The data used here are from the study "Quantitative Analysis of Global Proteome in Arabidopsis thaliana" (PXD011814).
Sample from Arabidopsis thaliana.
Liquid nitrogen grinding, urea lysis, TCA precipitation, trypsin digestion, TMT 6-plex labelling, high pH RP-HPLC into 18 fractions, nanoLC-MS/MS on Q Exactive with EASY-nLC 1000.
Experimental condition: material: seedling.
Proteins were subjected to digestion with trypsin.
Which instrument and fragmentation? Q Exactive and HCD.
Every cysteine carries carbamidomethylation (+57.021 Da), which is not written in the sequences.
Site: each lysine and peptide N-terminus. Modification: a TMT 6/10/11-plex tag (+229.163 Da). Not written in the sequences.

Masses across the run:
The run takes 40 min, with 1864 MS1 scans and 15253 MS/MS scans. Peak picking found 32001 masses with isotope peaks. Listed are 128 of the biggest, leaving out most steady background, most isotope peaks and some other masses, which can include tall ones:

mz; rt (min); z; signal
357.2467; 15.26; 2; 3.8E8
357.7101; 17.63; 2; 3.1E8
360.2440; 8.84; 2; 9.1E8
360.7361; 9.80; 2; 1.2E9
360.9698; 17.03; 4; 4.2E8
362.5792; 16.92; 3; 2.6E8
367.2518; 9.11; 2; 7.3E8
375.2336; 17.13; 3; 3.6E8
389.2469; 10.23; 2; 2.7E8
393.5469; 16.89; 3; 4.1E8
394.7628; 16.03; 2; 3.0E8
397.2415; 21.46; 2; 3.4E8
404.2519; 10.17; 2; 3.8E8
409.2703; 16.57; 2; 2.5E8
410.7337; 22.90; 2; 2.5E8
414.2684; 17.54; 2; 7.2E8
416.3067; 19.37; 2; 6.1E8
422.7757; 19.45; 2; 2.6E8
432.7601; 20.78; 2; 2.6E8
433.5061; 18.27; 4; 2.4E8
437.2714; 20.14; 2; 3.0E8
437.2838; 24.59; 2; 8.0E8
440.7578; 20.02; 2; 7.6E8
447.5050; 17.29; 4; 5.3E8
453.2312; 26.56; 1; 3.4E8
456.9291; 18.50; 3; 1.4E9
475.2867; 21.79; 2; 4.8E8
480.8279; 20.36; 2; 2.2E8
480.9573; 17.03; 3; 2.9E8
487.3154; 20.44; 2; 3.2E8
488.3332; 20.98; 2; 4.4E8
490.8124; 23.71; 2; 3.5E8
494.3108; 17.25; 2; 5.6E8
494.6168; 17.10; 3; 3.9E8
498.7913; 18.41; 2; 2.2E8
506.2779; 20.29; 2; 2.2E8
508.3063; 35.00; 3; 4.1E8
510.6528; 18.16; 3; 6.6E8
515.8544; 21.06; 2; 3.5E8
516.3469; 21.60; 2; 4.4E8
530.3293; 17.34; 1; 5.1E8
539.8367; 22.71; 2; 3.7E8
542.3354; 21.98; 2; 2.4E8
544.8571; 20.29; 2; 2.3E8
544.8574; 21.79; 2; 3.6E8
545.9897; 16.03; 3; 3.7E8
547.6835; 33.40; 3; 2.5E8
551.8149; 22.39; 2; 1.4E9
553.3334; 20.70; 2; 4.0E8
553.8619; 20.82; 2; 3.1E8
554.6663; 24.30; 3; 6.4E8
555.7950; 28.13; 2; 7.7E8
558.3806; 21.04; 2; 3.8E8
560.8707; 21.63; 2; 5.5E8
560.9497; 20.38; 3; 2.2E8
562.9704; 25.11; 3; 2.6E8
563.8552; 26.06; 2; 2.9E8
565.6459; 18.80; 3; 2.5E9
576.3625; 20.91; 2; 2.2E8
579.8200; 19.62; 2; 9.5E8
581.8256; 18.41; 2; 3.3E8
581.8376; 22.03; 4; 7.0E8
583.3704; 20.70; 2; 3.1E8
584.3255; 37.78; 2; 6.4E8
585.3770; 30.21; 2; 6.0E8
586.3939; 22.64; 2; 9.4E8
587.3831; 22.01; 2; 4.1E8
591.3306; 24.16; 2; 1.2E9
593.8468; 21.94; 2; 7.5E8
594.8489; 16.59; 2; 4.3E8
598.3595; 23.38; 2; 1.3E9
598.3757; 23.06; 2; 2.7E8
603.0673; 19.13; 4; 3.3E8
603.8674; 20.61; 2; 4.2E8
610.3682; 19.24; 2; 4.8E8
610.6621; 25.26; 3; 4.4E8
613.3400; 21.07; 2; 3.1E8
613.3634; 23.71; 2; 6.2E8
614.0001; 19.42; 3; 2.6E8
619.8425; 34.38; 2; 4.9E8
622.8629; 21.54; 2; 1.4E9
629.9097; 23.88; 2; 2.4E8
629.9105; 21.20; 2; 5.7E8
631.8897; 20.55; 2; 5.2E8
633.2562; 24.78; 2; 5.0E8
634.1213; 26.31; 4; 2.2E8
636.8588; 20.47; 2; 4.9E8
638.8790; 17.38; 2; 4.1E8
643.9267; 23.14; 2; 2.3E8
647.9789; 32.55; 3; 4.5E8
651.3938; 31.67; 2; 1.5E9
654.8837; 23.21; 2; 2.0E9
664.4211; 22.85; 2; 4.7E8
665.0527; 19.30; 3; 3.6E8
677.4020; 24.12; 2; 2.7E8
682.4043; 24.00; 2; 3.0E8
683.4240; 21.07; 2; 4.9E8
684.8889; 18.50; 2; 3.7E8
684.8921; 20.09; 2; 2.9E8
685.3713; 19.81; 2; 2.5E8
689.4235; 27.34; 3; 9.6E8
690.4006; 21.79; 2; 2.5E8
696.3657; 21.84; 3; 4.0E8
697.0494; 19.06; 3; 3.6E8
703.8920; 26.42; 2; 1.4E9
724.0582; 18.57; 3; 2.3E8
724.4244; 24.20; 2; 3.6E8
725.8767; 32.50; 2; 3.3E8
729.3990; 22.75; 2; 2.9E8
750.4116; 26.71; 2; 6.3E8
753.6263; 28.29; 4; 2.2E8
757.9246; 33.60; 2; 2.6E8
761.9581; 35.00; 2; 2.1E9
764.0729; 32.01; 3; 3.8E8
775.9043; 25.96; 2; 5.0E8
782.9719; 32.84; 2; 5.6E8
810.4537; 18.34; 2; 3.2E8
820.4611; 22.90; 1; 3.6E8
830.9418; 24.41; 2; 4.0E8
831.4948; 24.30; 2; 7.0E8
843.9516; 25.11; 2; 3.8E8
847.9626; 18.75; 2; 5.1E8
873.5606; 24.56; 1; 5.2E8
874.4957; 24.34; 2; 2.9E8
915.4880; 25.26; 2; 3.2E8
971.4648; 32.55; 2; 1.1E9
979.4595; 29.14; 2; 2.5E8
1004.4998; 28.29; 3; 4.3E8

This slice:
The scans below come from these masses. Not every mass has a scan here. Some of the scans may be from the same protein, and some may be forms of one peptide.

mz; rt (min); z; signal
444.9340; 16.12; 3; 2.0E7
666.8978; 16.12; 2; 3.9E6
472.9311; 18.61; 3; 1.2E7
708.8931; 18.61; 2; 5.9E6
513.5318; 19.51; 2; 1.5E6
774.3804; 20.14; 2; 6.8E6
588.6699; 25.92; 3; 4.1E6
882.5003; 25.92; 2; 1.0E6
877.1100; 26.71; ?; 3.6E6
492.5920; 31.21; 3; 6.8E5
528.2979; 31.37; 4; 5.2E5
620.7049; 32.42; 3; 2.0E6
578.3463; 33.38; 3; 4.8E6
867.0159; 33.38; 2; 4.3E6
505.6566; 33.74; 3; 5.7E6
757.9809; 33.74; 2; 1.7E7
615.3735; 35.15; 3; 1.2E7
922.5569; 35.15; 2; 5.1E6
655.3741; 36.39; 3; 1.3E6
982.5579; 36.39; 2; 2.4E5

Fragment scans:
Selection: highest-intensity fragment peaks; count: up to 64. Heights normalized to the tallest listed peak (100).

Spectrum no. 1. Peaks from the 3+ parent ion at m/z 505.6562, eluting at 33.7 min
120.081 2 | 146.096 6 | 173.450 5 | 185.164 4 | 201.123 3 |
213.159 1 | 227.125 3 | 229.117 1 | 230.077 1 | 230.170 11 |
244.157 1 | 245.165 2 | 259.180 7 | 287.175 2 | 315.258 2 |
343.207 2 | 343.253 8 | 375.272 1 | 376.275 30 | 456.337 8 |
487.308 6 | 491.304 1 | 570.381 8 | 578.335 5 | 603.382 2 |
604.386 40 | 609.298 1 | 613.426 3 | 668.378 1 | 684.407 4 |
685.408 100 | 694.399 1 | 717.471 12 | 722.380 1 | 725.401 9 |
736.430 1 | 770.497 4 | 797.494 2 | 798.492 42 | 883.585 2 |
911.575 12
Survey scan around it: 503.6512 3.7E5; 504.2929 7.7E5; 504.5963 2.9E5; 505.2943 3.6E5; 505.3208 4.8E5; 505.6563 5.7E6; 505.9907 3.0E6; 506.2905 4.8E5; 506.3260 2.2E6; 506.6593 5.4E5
Interpreted peaks:
376.275,y1 +K
604.386,y3 +VE
717.471,y4 +L
343.253,b1 +L
456.337,b2 +L
570.381,b3 +N
685.408,b4 +D
798.492,b5 +L
911.575,b6 +L
487.308,y2-H2O
244.157,y2-H2O++
668.378,b4-NH3
315.258,a1
770.497,a5
883.585,a6
185.164,internal-LV-CO
201.123,internal-DL-CO
213.159,internal-LV
229.117,internal-DL
230.077,internal-ND
230.170,tag ion
Possible peptides:
1. LLNDLLVEK [almost certain, 99%]

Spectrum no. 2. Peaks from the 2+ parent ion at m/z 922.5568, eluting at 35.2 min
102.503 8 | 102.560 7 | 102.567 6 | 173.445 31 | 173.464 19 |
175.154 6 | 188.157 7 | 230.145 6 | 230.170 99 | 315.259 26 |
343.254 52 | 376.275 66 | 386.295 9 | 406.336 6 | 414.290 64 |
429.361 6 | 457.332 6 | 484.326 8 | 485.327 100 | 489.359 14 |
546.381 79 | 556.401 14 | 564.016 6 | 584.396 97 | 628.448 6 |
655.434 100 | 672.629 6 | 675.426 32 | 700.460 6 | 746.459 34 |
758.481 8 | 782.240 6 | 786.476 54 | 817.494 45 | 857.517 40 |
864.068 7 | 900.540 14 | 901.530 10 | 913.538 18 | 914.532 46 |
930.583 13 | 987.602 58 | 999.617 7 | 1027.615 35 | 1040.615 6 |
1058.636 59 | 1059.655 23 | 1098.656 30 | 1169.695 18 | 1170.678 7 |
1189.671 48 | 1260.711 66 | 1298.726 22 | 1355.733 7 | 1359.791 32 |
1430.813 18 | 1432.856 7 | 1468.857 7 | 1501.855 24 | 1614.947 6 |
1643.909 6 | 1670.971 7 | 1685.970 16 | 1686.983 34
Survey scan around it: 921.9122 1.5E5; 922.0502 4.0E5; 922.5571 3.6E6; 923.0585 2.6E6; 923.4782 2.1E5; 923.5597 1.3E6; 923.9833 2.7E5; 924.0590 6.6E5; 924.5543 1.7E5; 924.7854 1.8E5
Interpreted peaks:
376.275,y1 +K
489.359,y2 +L
546.381,y3 +G
675.426,y4 +E
746.459,y5 +A
817.494,y6 +A
930.583,y7 +L
987.602,y8 +G
1058.636,y9 +A
1189.671,y10 +M
1260.711,y11 +A
1359.791,y12 +V
1430.813,y13 +A
1501.855,y14 +A
343.254,b1 +L
414.290,b2 +A
485.327,b3 +A
584.396,b4 +V
655.434,b5 +A
786.476,b6 +M
857.517,b7 +A
914.532,b8 +G
1027.615,b9 +L
1098.656,b10 +A
1169.695,b11 +A
1298.726,b12 +E
1355.733,b13 +G
1468.857,b14 +L
1040.615,y9-H2O
315.259,a1
386.295,a2
457.332,a3
556.401,a4
758.481,a6
999.617,a9
913.538,precursor-H2O++
230.170,tag ion
Possible peptides:
1. LAAVAMAGLAAEGLK [almost certain, 99%]

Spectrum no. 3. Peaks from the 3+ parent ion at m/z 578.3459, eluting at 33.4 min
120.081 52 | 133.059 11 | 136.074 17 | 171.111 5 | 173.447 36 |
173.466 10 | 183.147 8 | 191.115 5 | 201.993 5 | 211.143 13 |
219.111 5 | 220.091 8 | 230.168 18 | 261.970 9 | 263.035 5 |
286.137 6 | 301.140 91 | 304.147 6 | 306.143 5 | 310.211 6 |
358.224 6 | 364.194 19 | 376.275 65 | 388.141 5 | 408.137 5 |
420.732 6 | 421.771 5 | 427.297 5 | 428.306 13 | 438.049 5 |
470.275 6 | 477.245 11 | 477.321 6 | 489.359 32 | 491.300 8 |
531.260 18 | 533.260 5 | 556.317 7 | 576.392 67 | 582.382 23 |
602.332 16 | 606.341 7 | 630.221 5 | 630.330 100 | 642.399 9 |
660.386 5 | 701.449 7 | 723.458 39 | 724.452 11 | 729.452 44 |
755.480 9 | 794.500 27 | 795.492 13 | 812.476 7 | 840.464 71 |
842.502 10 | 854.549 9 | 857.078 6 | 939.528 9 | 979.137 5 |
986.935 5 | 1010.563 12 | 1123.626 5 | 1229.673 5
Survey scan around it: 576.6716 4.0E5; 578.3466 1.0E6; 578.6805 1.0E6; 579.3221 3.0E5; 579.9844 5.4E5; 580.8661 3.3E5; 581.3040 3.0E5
Interpreted peaks:
376.275,y1 +K
489.359,y2 +L
576.392,y3 +S
723.458,y4 +F
794.500,y5 +A
531.260,b3 +DEG
630.330,b4 +V
840.464,b6 +PL
939.528,b7 +V
1010.563,b8 +A
602.332,a4
171.111,internal-VA
183.147,internal-PL-CO
211.143,internal-PL
219.111,internal-AF
286.137,internal-EGV
306.143,internal-AFS
310.211,internal-VPL
120.081,immonium F
230.168,tag ion
Possible peptides:
1. DEGVPLVAFSLK [almost certain, 99%]

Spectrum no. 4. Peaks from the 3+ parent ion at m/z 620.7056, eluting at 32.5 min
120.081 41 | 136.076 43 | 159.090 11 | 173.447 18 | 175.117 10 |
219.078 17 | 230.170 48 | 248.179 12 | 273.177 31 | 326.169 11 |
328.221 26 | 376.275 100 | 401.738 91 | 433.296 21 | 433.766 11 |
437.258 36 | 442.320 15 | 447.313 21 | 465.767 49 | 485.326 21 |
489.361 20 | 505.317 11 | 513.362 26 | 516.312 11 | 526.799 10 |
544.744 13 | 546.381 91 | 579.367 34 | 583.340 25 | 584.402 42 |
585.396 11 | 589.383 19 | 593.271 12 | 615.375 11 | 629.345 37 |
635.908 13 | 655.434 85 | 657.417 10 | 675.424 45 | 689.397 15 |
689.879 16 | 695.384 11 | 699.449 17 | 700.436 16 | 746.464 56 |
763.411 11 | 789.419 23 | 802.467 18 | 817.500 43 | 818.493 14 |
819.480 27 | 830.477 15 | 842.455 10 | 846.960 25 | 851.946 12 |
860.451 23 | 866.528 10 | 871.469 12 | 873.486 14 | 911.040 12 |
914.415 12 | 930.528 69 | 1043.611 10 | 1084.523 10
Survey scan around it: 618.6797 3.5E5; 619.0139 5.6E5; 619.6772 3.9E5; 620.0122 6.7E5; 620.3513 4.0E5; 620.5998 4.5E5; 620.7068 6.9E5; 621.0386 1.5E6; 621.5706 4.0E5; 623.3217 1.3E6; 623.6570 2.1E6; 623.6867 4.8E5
Relative to scan 2, the neutral mass is about 16.00 Da heavier. Shared peaks include that scan's b4, b5, y1, y2, y3, y4, y5 and y6. Shifted by that mass: scan 2's b6 to 802.467, b8 to 930.528, b9 to 1043.611.
Interpreted peaks:
376.275,y1 +K
489.361,y2 +L
546.381,y3 +G
675.424,y4 +E
746.464,y5 +A
817.500,y6 +A
485.326,b3 +LAA
584.402,b4 +V
655.434,b5 +A
802.467,b6 +M[+15.9949]
930.528,b8 +AG
1043.611,b9 +L
657.417,y4-H2O
866.528,b8-CH4SO
230.170,tag ion
Possible peptides:
1. LAAVAM[+15.9949]AGLAAEGLK [almost certain, 99%]

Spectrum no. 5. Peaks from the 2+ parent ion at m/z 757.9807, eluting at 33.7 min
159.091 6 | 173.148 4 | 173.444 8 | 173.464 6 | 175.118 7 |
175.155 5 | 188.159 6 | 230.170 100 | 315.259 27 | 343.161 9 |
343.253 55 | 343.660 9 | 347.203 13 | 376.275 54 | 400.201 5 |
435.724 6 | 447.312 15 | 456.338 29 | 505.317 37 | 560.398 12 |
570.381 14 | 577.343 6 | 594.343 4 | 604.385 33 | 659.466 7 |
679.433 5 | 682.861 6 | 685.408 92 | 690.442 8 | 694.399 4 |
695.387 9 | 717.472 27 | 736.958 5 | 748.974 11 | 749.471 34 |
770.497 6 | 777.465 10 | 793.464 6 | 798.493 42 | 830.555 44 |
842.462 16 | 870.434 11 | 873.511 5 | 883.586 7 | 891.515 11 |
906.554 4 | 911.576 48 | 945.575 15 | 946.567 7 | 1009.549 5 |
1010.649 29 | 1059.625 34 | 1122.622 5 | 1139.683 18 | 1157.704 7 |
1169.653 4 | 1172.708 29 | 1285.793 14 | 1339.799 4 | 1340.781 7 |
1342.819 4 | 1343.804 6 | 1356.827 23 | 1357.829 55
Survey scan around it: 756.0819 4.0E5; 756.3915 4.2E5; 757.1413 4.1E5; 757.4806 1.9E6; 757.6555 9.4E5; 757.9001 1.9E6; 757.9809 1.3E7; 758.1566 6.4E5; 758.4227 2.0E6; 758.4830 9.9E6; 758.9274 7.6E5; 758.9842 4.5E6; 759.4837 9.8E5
Same neutral mass as scan 1, at another charge and at about the same time. The peaks in common include that scan's b2, b3, b4, b5, b6, y1, y3 and y4.
Interpreted peaks:
376.275,y1 +K
505.317,y2 +E
604.385,y3 +V
717.472,y4 +L
830.555,y5 +L
945.575,y6 +D
1059.625,y7 +N
1172.708,y8 +L
343.253,b1 +L
456.338,b2 +L
570.381,b3 +N
685.408,b4 +D
798.493,b5 +L
911.576,b6 +L
1010.649,b7 +V
1139.683,b8 +E
315.259,a1
770.497,a5
883.586,a6
748.974,precursor-H2O++
749.471,precursor-NH3++
343.161,internal-LND
230.170,tag ion
Possible peptides:
1. LLNDLLVEK [almost certain, 99%]
Likely interfering peptide: YLSTVLFDATR, charge 2, m/z 757.92; its peaks: y1 175.118, y3 347.203, b4 694.399, b5 793.464, b6 906.554, y10 1122.622

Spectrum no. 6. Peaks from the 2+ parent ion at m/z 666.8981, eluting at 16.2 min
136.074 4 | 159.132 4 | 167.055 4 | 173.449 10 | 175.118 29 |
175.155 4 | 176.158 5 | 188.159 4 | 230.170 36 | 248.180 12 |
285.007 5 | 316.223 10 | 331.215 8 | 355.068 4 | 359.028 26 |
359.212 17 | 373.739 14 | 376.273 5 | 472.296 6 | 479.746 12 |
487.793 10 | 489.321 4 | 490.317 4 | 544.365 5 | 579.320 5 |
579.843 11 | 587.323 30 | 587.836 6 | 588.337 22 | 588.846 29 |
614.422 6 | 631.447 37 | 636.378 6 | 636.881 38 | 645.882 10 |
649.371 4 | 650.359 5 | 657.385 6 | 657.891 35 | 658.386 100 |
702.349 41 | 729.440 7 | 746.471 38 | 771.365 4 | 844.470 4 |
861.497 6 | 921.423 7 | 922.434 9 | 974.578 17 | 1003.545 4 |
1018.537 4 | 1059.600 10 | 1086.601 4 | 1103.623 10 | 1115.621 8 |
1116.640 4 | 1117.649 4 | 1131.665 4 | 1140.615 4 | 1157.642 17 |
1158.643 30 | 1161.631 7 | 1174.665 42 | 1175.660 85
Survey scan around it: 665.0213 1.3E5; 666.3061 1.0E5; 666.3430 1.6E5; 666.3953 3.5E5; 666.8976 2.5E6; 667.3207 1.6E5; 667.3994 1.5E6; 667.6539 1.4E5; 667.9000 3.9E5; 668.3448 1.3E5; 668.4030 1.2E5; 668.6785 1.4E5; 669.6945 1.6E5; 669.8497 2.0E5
Interpreted peaks:
175.118,y1 +R
631.447,y3 +KV
746.471,y4 +D
373.739,y4++
861.497,y5 +D
974.578,y6 +L
487.793,y6++
359.212,b1 +E
472.296,b2 +L
587.323,b3 +D
702.349,b4 +D
1059.600,b5 +K
579.843,b6++ +V
614.422,y3-NH3
729.440,y4-NH3
844.470,y5-NH3
331.215,a1
657.891,precursor-H2O++
658.386,precursor-NH3++
230.170,tag ion
Possible peptides:
1. ELDDKVR [almost certain, 99%]

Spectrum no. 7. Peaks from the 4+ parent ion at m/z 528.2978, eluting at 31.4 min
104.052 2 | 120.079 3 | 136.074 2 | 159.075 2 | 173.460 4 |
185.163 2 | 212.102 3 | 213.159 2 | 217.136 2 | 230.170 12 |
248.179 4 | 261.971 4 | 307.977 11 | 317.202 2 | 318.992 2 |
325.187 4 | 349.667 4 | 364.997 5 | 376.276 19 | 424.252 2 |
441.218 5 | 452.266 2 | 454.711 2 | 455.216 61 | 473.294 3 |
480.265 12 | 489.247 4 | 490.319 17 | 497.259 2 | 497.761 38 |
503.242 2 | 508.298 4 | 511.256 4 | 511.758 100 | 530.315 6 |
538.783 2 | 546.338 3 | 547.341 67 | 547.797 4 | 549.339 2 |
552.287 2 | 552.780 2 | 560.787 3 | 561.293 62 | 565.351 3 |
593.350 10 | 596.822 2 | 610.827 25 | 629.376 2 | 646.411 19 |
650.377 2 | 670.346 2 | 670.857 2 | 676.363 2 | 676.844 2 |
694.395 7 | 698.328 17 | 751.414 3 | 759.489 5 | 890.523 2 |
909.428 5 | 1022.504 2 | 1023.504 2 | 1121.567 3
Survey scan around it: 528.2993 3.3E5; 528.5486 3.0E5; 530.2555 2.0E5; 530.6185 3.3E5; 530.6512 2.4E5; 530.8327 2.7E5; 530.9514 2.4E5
Interpreted peaks:
376.276,y1 +K
490.319,y2 +N
547.341,y3 +G
646.411,y4 +V
759.489,y5 +L
890.523,y6 +M
698.328,b4
349.667,b4++
909.428,b6 +PN
455.216,b6++
1022.504,b7 +I
511.758,b7++
1121.567,b8 +V
561.293,b8++
610.827,b9++ +V
473.294,y2-NH3
530.315,y3-NH3
629.376,y4-NH3
503.242,b7-NH3++
552.287,b8-H2O++
552.780,b8-NH3++
317.202,a1
185.163,internal-IV-CO
212.102,internal-PN
213.159,internal-IV
325.187,internal-PNI
424.252,internal-PNIV
104.052,immonium M
230.170,tag ion
1023.504,b7 isotope
Possible peptides:
1. DHTDPNIVVMLVGNK [almost certain, 99%]

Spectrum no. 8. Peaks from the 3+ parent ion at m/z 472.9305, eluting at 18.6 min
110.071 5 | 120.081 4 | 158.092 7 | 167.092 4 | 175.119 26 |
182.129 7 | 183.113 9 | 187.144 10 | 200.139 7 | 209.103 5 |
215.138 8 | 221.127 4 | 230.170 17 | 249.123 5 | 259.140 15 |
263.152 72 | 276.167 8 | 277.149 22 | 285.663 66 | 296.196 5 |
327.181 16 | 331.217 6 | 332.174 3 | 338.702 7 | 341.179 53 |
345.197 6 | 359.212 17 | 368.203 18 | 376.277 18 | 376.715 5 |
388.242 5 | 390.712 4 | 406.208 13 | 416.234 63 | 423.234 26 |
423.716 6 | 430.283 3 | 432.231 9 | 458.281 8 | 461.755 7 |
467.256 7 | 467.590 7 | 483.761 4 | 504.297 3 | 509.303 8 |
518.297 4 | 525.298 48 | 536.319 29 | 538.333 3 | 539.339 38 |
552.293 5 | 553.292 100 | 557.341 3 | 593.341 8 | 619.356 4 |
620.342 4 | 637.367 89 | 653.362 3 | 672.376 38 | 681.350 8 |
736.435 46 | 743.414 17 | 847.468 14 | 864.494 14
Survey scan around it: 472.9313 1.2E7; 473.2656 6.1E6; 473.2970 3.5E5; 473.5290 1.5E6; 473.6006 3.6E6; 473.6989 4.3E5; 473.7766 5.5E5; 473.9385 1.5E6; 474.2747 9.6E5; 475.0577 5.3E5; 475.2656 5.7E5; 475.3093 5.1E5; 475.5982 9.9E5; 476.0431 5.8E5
Interpreted peaks:
175.119,y1 +R
276.167,y2 +T
423.234,y3 +F
536.319,y4 +L
637.367,y5 +T
736.435,y6 +V
864.494,y7 +Q
359.212,b1 +E
416.234,b2 +G
553.292,b3 +H
277.149,b3++
681.350,b4 +Q
341.179,b4++
390.712,b5++ +V
158.092,y1-NH3
259.140,y2-NH3
406.208,y3-NH3
619.356,y5-H2O
620.342,y5-NH3
847.468,y7-NH3
332.174,b4-H2O++
432.231,b6-H2O++
331.217,a1
388.242,a2
525.298,a3
467.256,precursor-NH3+++
187.144,internal-TL-CO
215.138,internal-TL
221.127,internal-FT-CO
249.123,internal-FT
110.071,immonium H
120.081,immonium F
230.170,tag ion
467.590,precursor-NH3+++ isotope
Possible peptides:
1. EGHQVTLFTR [almost certain, 99%]

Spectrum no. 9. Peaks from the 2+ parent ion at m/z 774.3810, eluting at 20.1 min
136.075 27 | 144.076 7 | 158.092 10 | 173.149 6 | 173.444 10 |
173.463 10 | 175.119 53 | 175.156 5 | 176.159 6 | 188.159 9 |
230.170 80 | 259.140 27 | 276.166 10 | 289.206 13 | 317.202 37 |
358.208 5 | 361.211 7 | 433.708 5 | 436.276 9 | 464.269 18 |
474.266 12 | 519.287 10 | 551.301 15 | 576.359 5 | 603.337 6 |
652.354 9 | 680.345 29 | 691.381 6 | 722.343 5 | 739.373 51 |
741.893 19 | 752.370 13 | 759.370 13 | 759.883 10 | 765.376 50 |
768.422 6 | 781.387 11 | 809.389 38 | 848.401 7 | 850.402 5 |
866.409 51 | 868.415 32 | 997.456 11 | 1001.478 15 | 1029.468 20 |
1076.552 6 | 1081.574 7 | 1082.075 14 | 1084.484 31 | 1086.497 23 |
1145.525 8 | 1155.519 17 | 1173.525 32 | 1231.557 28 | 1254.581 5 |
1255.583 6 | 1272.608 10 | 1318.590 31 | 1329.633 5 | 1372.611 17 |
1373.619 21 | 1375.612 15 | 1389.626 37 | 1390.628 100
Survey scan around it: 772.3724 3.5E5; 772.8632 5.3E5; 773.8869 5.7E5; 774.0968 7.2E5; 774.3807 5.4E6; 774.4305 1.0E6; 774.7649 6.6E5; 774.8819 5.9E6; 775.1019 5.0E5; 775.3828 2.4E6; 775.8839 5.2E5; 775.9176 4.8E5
Interpreted peaks:
175.119,y1 +R
276.166,y2 +T
519.287,y5 +GSV
739.373,y7 +GY
868.415,y8 +E
997.456,y9 +E
1084.484,y10 +S
1231.557,y11 +F
317.202,b1 +S
464.269,b2 +F
551.301,b3 +S
680.345,b4 +E
809.389,b5 +E
866.409,b6 +G
1029.468,b7 +Y
1086.497,b8 +G
1173.525,b9 +S
158.092,y1-NH3
259.140,y2-NH3
358.208,y3-NH3
722.343,y7-NH3
850.402,y8-H2O
848.401,b6-H2O
1155.519,b9-H2O
1254.581,b10-H2O
289.206,a1
436.276,a2
652.354,a4
781.387,a5
1001.478,a7
1145.525,a9
765.376,precursor-H2O++
136.075,immonium Y
230.170,tag ion
1255.583,b10-H2O isotope
Possible peptides:
1. SFSEEGYGSVTR [almost certain, 99%]

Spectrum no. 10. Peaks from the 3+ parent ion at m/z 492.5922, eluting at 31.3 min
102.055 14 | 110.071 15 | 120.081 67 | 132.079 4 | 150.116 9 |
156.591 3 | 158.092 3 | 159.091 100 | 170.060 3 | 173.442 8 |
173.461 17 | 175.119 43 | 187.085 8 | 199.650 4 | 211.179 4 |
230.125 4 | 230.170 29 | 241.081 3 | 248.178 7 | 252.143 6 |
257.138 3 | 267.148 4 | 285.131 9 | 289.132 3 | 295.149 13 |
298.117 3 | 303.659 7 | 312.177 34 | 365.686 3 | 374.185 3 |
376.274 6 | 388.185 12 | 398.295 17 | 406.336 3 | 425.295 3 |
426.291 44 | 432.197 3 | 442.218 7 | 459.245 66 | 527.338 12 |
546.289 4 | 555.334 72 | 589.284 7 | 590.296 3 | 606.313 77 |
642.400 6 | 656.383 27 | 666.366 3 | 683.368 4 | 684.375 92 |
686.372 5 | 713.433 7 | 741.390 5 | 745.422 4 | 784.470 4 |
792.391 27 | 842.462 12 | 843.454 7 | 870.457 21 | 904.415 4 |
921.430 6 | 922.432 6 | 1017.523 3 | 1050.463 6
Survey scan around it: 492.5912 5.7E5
Interpreted peaks:
175.119,y1 +R
312.177,y2 +H
156.591,y2++
459.245,y3 +F
230.125,y3++
606.313,y4 +F
303.659,y4++
792.391,y5 +W
921.430,y6 +E
426.291,b2 +PV
555.334,b3 +E
684.375,b4 +E
870.457,b5 +W
1017.523,b6 +F
158.092,y1-NH3
295.149,y2-NH3
442.218,y3-NH3
589.284,y4-NH3
388.185,y5-NH3++
904.415,y6-NH3
666.366,b4-H2O
398.295,a2
527.338,a3
656.383,a4
842.462,a5
102.055,immonium E
110.071,immonium H
120.081,immonium F
159.091,immonium W
230.170,tag ion
922.432,y6 isotope
Possible peptides:
1. PVEEWFFHR [almost certain, 99%]

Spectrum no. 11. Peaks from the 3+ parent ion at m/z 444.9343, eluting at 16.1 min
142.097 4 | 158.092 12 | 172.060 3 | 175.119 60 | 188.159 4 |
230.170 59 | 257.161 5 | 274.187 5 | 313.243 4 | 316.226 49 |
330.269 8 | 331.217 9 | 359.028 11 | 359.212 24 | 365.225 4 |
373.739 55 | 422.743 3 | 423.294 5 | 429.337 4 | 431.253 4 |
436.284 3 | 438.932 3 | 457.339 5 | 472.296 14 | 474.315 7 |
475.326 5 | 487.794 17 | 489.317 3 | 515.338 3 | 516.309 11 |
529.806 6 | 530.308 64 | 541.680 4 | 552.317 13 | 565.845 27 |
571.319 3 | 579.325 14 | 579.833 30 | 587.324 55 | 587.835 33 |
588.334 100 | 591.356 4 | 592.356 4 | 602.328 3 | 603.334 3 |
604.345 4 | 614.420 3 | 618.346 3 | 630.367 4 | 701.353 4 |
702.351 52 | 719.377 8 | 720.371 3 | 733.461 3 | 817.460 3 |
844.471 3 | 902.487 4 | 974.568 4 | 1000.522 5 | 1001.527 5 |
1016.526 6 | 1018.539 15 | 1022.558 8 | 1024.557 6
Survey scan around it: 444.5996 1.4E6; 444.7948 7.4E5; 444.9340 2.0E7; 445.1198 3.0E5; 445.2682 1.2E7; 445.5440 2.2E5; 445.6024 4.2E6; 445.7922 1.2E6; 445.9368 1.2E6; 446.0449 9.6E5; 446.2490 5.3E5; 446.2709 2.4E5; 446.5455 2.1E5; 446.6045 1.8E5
Same neutral mass as scan 6, at another charge and at about the same time. Shared peaks include that scan's b1, b2, b3, b4, y1, y4++ and y6++.
Interpreted peaks:
175.119,y1 +R
274.187,y2 +V
316.226,y3++ +K
373.739,y4++ +D
431.253,y5++ +D
487.794,y6++ +L
359.212,b1 +E
472.296,b2 +L
587.324,b3 +D
702.351,b4 +D
530.308,b5++ +K
158.092,y1-NH3
257.161,y2-NH3
614.420,y3-NH3
365.225,y4-NH3++
844.471,y5-NH3
422.743,y5-NH3++
331.217,a1
438.932,precursor-H2O+++
230.170,tag ion
Possible peptides:
1. ELDDKVR [almost certain, 99%]

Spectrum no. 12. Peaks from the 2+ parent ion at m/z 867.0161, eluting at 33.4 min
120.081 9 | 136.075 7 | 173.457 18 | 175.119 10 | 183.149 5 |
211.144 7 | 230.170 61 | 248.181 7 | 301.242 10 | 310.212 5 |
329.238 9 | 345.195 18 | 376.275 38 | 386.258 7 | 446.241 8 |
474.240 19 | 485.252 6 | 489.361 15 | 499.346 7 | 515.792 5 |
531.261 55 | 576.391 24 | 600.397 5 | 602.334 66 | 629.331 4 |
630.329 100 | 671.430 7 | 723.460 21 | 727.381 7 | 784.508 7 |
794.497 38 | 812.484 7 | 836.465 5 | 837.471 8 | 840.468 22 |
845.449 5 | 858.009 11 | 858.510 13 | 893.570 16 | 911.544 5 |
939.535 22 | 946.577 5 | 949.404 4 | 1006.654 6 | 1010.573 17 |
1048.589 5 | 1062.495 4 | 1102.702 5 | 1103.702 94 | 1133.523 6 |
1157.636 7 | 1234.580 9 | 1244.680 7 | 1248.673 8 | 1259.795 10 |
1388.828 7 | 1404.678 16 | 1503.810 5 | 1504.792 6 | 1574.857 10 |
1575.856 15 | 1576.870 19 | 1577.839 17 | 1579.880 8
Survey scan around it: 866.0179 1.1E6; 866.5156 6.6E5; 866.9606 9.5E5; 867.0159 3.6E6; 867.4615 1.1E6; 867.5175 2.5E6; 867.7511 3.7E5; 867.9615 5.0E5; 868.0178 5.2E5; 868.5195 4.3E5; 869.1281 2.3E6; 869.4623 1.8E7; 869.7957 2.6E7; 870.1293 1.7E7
The same neutral mass as scan 3, at another charge and at about the same time. Recurring here: that scan's b6, b7, b8, y1, y2, y3, y4 and y5.
Interpreted peaks:
376.275,y1 +K
489.361,y2 +L
576.391,y3 +S
723.460,y4 +F
794.497,y5 +A
893.570,y6 +V
1006.654,y7 +L
1103.702,y8 +P
1259.795,y10 +GV
1388.828,y11 +E
345.195,b1 +D
474.240,b2 +E
531.261,b3 +G
630.329,b4 +V
727.381,b5 +P
840.468,b6 +L
939.535,b7 +V
1010.573,b8 +A
1157.636,b9 +F
1244.680,b10 +S
446.241,a2
602.334,a4
911.544,a7
858.009,precursor-H2O++
858.510,precursor-NH3++
183.149,internal-PL-CO
211.144,internal-PL
310.212,internal-VPL
120.081,immonium F
230.170,tag ion
Possible peptides:
1. DEGVPLVAFSLK [almost certain, 99%]

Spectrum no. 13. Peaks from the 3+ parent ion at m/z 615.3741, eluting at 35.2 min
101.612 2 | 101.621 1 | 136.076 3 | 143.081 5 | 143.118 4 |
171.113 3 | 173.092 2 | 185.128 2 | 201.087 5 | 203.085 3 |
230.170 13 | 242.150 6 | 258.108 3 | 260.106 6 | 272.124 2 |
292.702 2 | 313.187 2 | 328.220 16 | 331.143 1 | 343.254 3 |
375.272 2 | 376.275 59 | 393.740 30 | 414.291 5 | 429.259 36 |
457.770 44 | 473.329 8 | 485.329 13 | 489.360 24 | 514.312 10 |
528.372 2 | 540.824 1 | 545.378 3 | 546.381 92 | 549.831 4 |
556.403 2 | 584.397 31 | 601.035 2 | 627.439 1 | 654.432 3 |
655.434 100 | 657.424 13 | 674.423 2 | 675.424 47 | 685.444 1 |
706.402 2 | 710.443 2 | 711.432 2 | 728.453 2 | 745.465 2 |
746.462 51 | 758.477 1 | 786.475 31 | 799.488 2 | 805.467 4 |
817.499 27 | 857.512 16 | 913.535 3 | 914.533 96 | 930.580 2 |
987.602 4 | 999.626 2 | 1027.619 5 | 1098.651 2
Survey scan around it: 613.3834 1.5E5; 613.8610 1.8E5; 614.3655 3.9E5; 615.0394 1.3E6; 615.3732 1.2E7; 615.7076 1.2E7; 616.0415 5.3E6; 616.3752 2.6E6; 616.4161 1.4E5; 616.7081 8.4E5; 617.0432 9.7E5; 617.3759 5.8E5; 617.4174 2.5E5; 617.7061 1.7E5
Same neutral mass as scan 2, in a different charge state and at about the same time. Recurring here: that scan's y1, y2, y3, y4, y5, y6, y7 and y8.
Interpreted peaks:
376.275,y1 +K
489.360,y2 +L
546.381,y3 +G
675.424,y4 +E
746.462,y5 +A
817.499,y6 +A
930.580,y7 +L
987.602,y8 +G
343.254,b1 +L
414.291,b2 +A
485.329,b3 +A
584.397,b4 +V
655.434,b5 +A
786.475,b6 +M
857.512,b7 +A
914.533,b8 +G
1027.619,b9 +L
1098.651,b10 +A
528.372,y3-H2O
728.453,y5-H2O
799.488,y6-H2O
556.403,a4
627.439,a5
758.477,a6
999.626,a9
143.081,internal-AA
143.118,internal-AV-CO
171.113,internal-AV
173.092,internal-AE-CO
185.128,internal-LA
201.087,internal-AE
203.085,internal-AM
242.150,internal-AAV
258.108,internal-AEG
260.106,internal-MAG
272.124,internal-AAE
313.187,internal-AAVA
331.143,internal-AMAG
230.170,tag ion
Possible peptides:
1. LAAVAMAGLAAEGLK [almost certain, 99%]

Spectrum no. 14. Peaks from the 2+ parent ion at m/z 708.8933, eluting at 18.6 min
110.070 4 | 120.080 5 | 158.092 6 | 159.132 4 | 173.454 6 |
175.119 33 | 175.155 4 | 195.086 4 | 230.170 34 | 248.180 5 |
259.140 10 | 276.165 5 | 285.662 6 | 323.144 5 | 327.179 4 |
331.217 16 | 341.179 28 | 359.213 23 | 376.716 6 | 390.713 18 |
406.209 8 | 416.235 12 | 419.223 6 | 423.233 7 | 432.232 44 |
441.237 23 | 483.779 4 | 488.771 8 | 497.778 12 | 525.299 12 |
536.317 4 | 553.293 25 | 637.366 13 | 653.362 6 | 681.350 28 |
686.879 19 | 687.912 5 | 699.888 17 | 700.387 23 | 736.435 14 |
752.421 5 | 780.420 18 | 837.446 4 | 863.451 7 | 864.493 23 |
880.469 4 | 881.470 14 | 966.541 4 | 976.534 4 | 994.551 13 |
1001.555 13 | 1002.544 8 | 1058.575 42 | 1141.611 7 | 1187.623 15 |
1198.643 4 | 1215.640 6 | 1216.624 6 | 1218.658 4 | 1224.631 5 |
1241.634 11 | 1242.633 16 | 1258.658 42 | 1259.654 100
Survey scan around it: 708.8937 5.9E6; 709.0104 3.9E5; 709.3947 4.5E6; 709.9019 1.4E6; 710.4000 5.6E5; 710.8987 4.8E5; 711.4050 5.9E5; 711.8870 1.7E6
Same neutral mass as scan 8, at another charge and at about the same time. The peaks in common include scan 8's b5++, y1, y2, y3, y4, y5, y6 and y7.
Interpreted peaks:
175.119,y1 +R
276.165,y2 +T
423.233,y3 +F
536.317,y4 +L
637.366,y5 +T
736.435,y6 +V
864.493,y7 +Q
1001.555,y8 +H
1058.575,y9 +G
359.213,b1 +E
416.235,b2 +G
553.293,b3 +H
681.350,b4 +Q
780.420,b5 +V
390.713,b5++
881.470,b6 +T
441.237,b6++
994.551,b7 +L
497.778,b7++
1141.611,b8 +F
158.092,y1-NH3
259.140,y2-NH3
406.209,y3-NH3
863.451,b6-H2O
432.232,b6-H2O++
976.534,b7-H2O
488.771,b7-H2O++
331.217,a1
525.299,a3
752.421,a5
699.888,precursor-H2O++
700.387,precursor-NH3++
195.086,internal-GH
323.144,internal-GHQ
110.070,immonium H
120.080,immonium F
230.170,tag ion
Possible peptides:
1. EGHQVTLFTR [almost certain, 99%]

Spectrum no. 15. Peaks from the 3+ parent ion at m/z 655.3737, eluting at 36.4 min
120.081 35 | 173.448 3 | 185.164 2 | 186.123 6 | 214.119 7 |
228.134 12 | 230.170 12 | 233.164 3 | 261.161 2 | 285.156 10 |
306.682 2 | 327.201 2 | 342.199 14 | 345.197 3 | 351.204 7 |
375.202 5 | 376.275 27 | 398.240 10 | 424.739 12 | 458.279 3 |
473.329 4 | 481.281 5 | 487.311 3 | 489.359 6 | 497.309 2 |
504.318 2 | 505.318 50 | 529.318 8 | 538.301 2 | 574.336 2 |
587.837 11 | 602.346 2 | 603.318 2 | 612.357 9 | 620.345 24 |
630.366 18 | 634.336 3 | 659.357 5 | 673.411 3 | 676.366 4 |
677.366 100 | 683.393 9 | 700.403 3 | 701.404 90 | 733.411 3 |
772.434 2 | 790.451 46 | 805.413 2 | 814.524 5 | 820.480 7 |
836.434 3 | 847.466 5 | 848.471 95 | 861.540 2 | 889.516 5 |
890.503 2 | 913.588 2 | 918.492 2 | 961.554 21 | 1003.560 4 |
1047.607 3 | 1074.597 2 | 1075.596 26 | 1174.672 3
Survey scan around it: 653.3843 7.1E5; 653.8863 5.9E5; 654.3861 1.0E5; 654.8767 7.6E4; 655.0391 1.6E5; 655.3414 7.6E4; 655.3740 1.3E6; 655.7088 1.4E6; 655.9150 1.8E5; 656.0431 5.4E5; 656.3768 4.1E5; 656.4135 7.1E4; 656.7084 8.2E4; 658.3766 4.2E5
Interpreted peaks:
376.275,y1 +K
505.318,y2 +E
620.345,y3 +N[+0.9840]
677.366,y4 +G
790.451,y5 +L
889.516,y6 +V
1003.560,y7 +N
345.197,b1 +D
458.279,b2 +L
529.318,b3 +A
630.366,b4 +T
701.404,b5 +A
848.471,b6 +F
961.554,b7 +L
1075.596,b8 +N
1174.672,b9 +V
487.311,y2-H2O
603.318,y3-NH3
659.357,y4-H2O
772.434,y5-H2O
612.357,b4-H2O
683.393,b5-H2O
673.411,a5
820.480,a6
1047.607,a8
186.123,internal-NV-CO
214.119,internal-NV
228.134,internal-LN
233.164,internal-FL-CO
261.161,internal-FL
327.201,internal-LNV
375.202,internal-FLN
120.081,immonium F
230.170,tag ion
Possible peptides:
1. DLATAFLNVLGN[+0.9840]EK [almost certain, 99%]

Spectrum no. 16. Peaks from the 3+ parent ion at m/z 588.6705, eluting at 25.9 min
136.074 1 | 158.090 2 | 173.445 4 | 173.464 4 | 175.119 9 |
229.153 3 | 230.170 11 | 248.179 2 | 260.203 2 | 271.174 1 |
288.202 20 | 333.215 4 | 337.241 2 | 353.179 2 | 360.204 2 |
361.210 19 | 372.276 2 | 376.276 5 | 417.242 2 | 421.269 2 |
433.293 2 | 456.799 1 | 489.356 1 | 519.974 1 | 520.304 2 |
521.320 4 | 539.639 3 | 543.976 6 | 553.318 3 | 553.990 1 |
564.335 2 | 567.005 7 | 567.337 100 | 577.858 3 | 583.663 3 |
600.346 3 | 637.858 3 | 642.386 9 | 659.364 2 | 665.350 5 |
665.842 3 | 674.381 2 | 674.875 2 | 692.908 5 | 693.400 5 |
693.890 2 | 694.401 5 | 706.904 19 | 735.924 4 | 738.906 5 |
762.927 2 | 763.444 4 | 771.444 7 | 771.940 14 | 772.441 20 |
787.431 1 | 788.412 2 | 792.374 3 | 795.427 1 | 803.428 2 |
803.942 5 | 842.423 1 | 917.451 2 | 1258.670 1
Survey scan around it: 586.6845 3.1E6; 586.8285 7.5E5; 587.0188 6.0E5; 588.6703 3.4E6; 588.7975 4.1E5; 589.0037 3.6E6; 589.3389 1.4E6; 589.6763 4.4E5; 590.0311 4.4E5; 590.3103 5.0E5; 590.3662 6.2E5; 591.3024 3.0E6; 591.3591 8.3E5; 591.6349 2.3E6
Interpreted peaks:
175.119,y1 +R
288.202,y2 +L
417.242,y3 +E
659.364,y5 +IE
788.412,y6 +E
917.451,y7 +E
637.858,y8++ +K
694.401,y9++ +L
553.318,b5++
674.381,b7++ +IE
738.906,b8++ +E
158.090,y1-NH3
271.174,y2-NH3
567.337,precursor-CH4SO+++
230.170,tag ion
Possible peptides:
1. M[+15.9949]LKEEIEELR [almost certain, 99%]

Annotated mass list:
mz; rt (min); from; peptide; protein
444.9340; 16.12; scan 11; ELDDKVR; EIF4B2 (or a close relative)
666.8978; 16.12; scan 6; ELDDKVR; EIF4B2 (or a close relative)
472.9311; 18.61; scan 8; EGHQVTLFTR; CSP41B
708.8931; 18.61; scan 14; EGHQVTLFTR; CSP41B
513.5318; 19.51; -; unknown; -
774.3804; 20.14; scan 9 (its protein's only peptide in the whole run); SFSEEGYGSVTR; MES3 (or a close relative) (rests on one peptide)
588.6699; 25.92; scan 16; M[+15.9949]LKEEIEELR; EIF4B2 (or a close relative)
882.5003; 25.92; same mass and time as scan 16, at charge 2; M[+15.9949]LKEEIEELR; EIF4B2 (or a close relative)
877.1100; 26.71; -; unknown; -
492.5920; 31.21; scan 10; PVEEWFFHR; CSP41B
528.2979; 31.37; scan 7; DHTDPNIVVMLVGNK; RABA1D
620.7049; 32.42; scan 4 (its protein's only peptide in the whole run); LAAVAM[+15.9949]AGLAAEGLK; hypothetical protein (A0A5S9X0A3) (rests on one peptide)
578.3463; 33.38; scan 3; DEGVPLVAFSLK; GAD1
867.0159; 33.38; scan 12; DEGVPLVAFSLK; GAD1
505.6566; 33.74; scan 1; LLNDLLVEK; GAD1 (or a close relative)
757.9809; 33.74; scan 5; LLNDLLVEK; GAD1 (or a close relative)
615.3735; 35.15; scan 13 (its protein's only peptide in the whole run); LAAVAMAGLAAEGLK; hypothetical protein (A0A5S9X0A3) (rests on one peptide)
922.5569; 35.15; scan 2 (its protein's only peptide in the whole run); LAAVAMAGLAAEGLK; hypothetical protein (A0A5S9X0A3) (rests on one peptide)
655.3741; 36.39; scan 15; DLATAFLNVLGN[+0.9840]EK; CSP41B
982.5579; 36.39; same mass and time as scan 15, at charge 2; DLATAFLNVLGN[+0.9840]EK; CSP41B

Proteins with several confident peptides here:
- Scans 1, 3, 5 and 12: 2 peptides of Glutamate decarboxylase 1 (GAD1, Q42521). These scans cover residues 223-231 and 370-381 of its 502 residues. 1 of the peptides could also come from a close relative.
- Scans 6, 11 and 16: 2 peptides of Eukaryotic translation initiation factor 4B2 (EIF4B2, Q9SAD7). These scans cover residues 405-414 and 458-464 of its 549 residues. Each could also come from a close relative.
- Scans 8, 10, 14 and 15: 3 peptides of Chloroplast stem-loop binding protein of 41 kDa b, chloroplastic (CSP41B, Q9SA52). These scans cover residues 76-85, 220-228 and 252-265 of its 378 residues.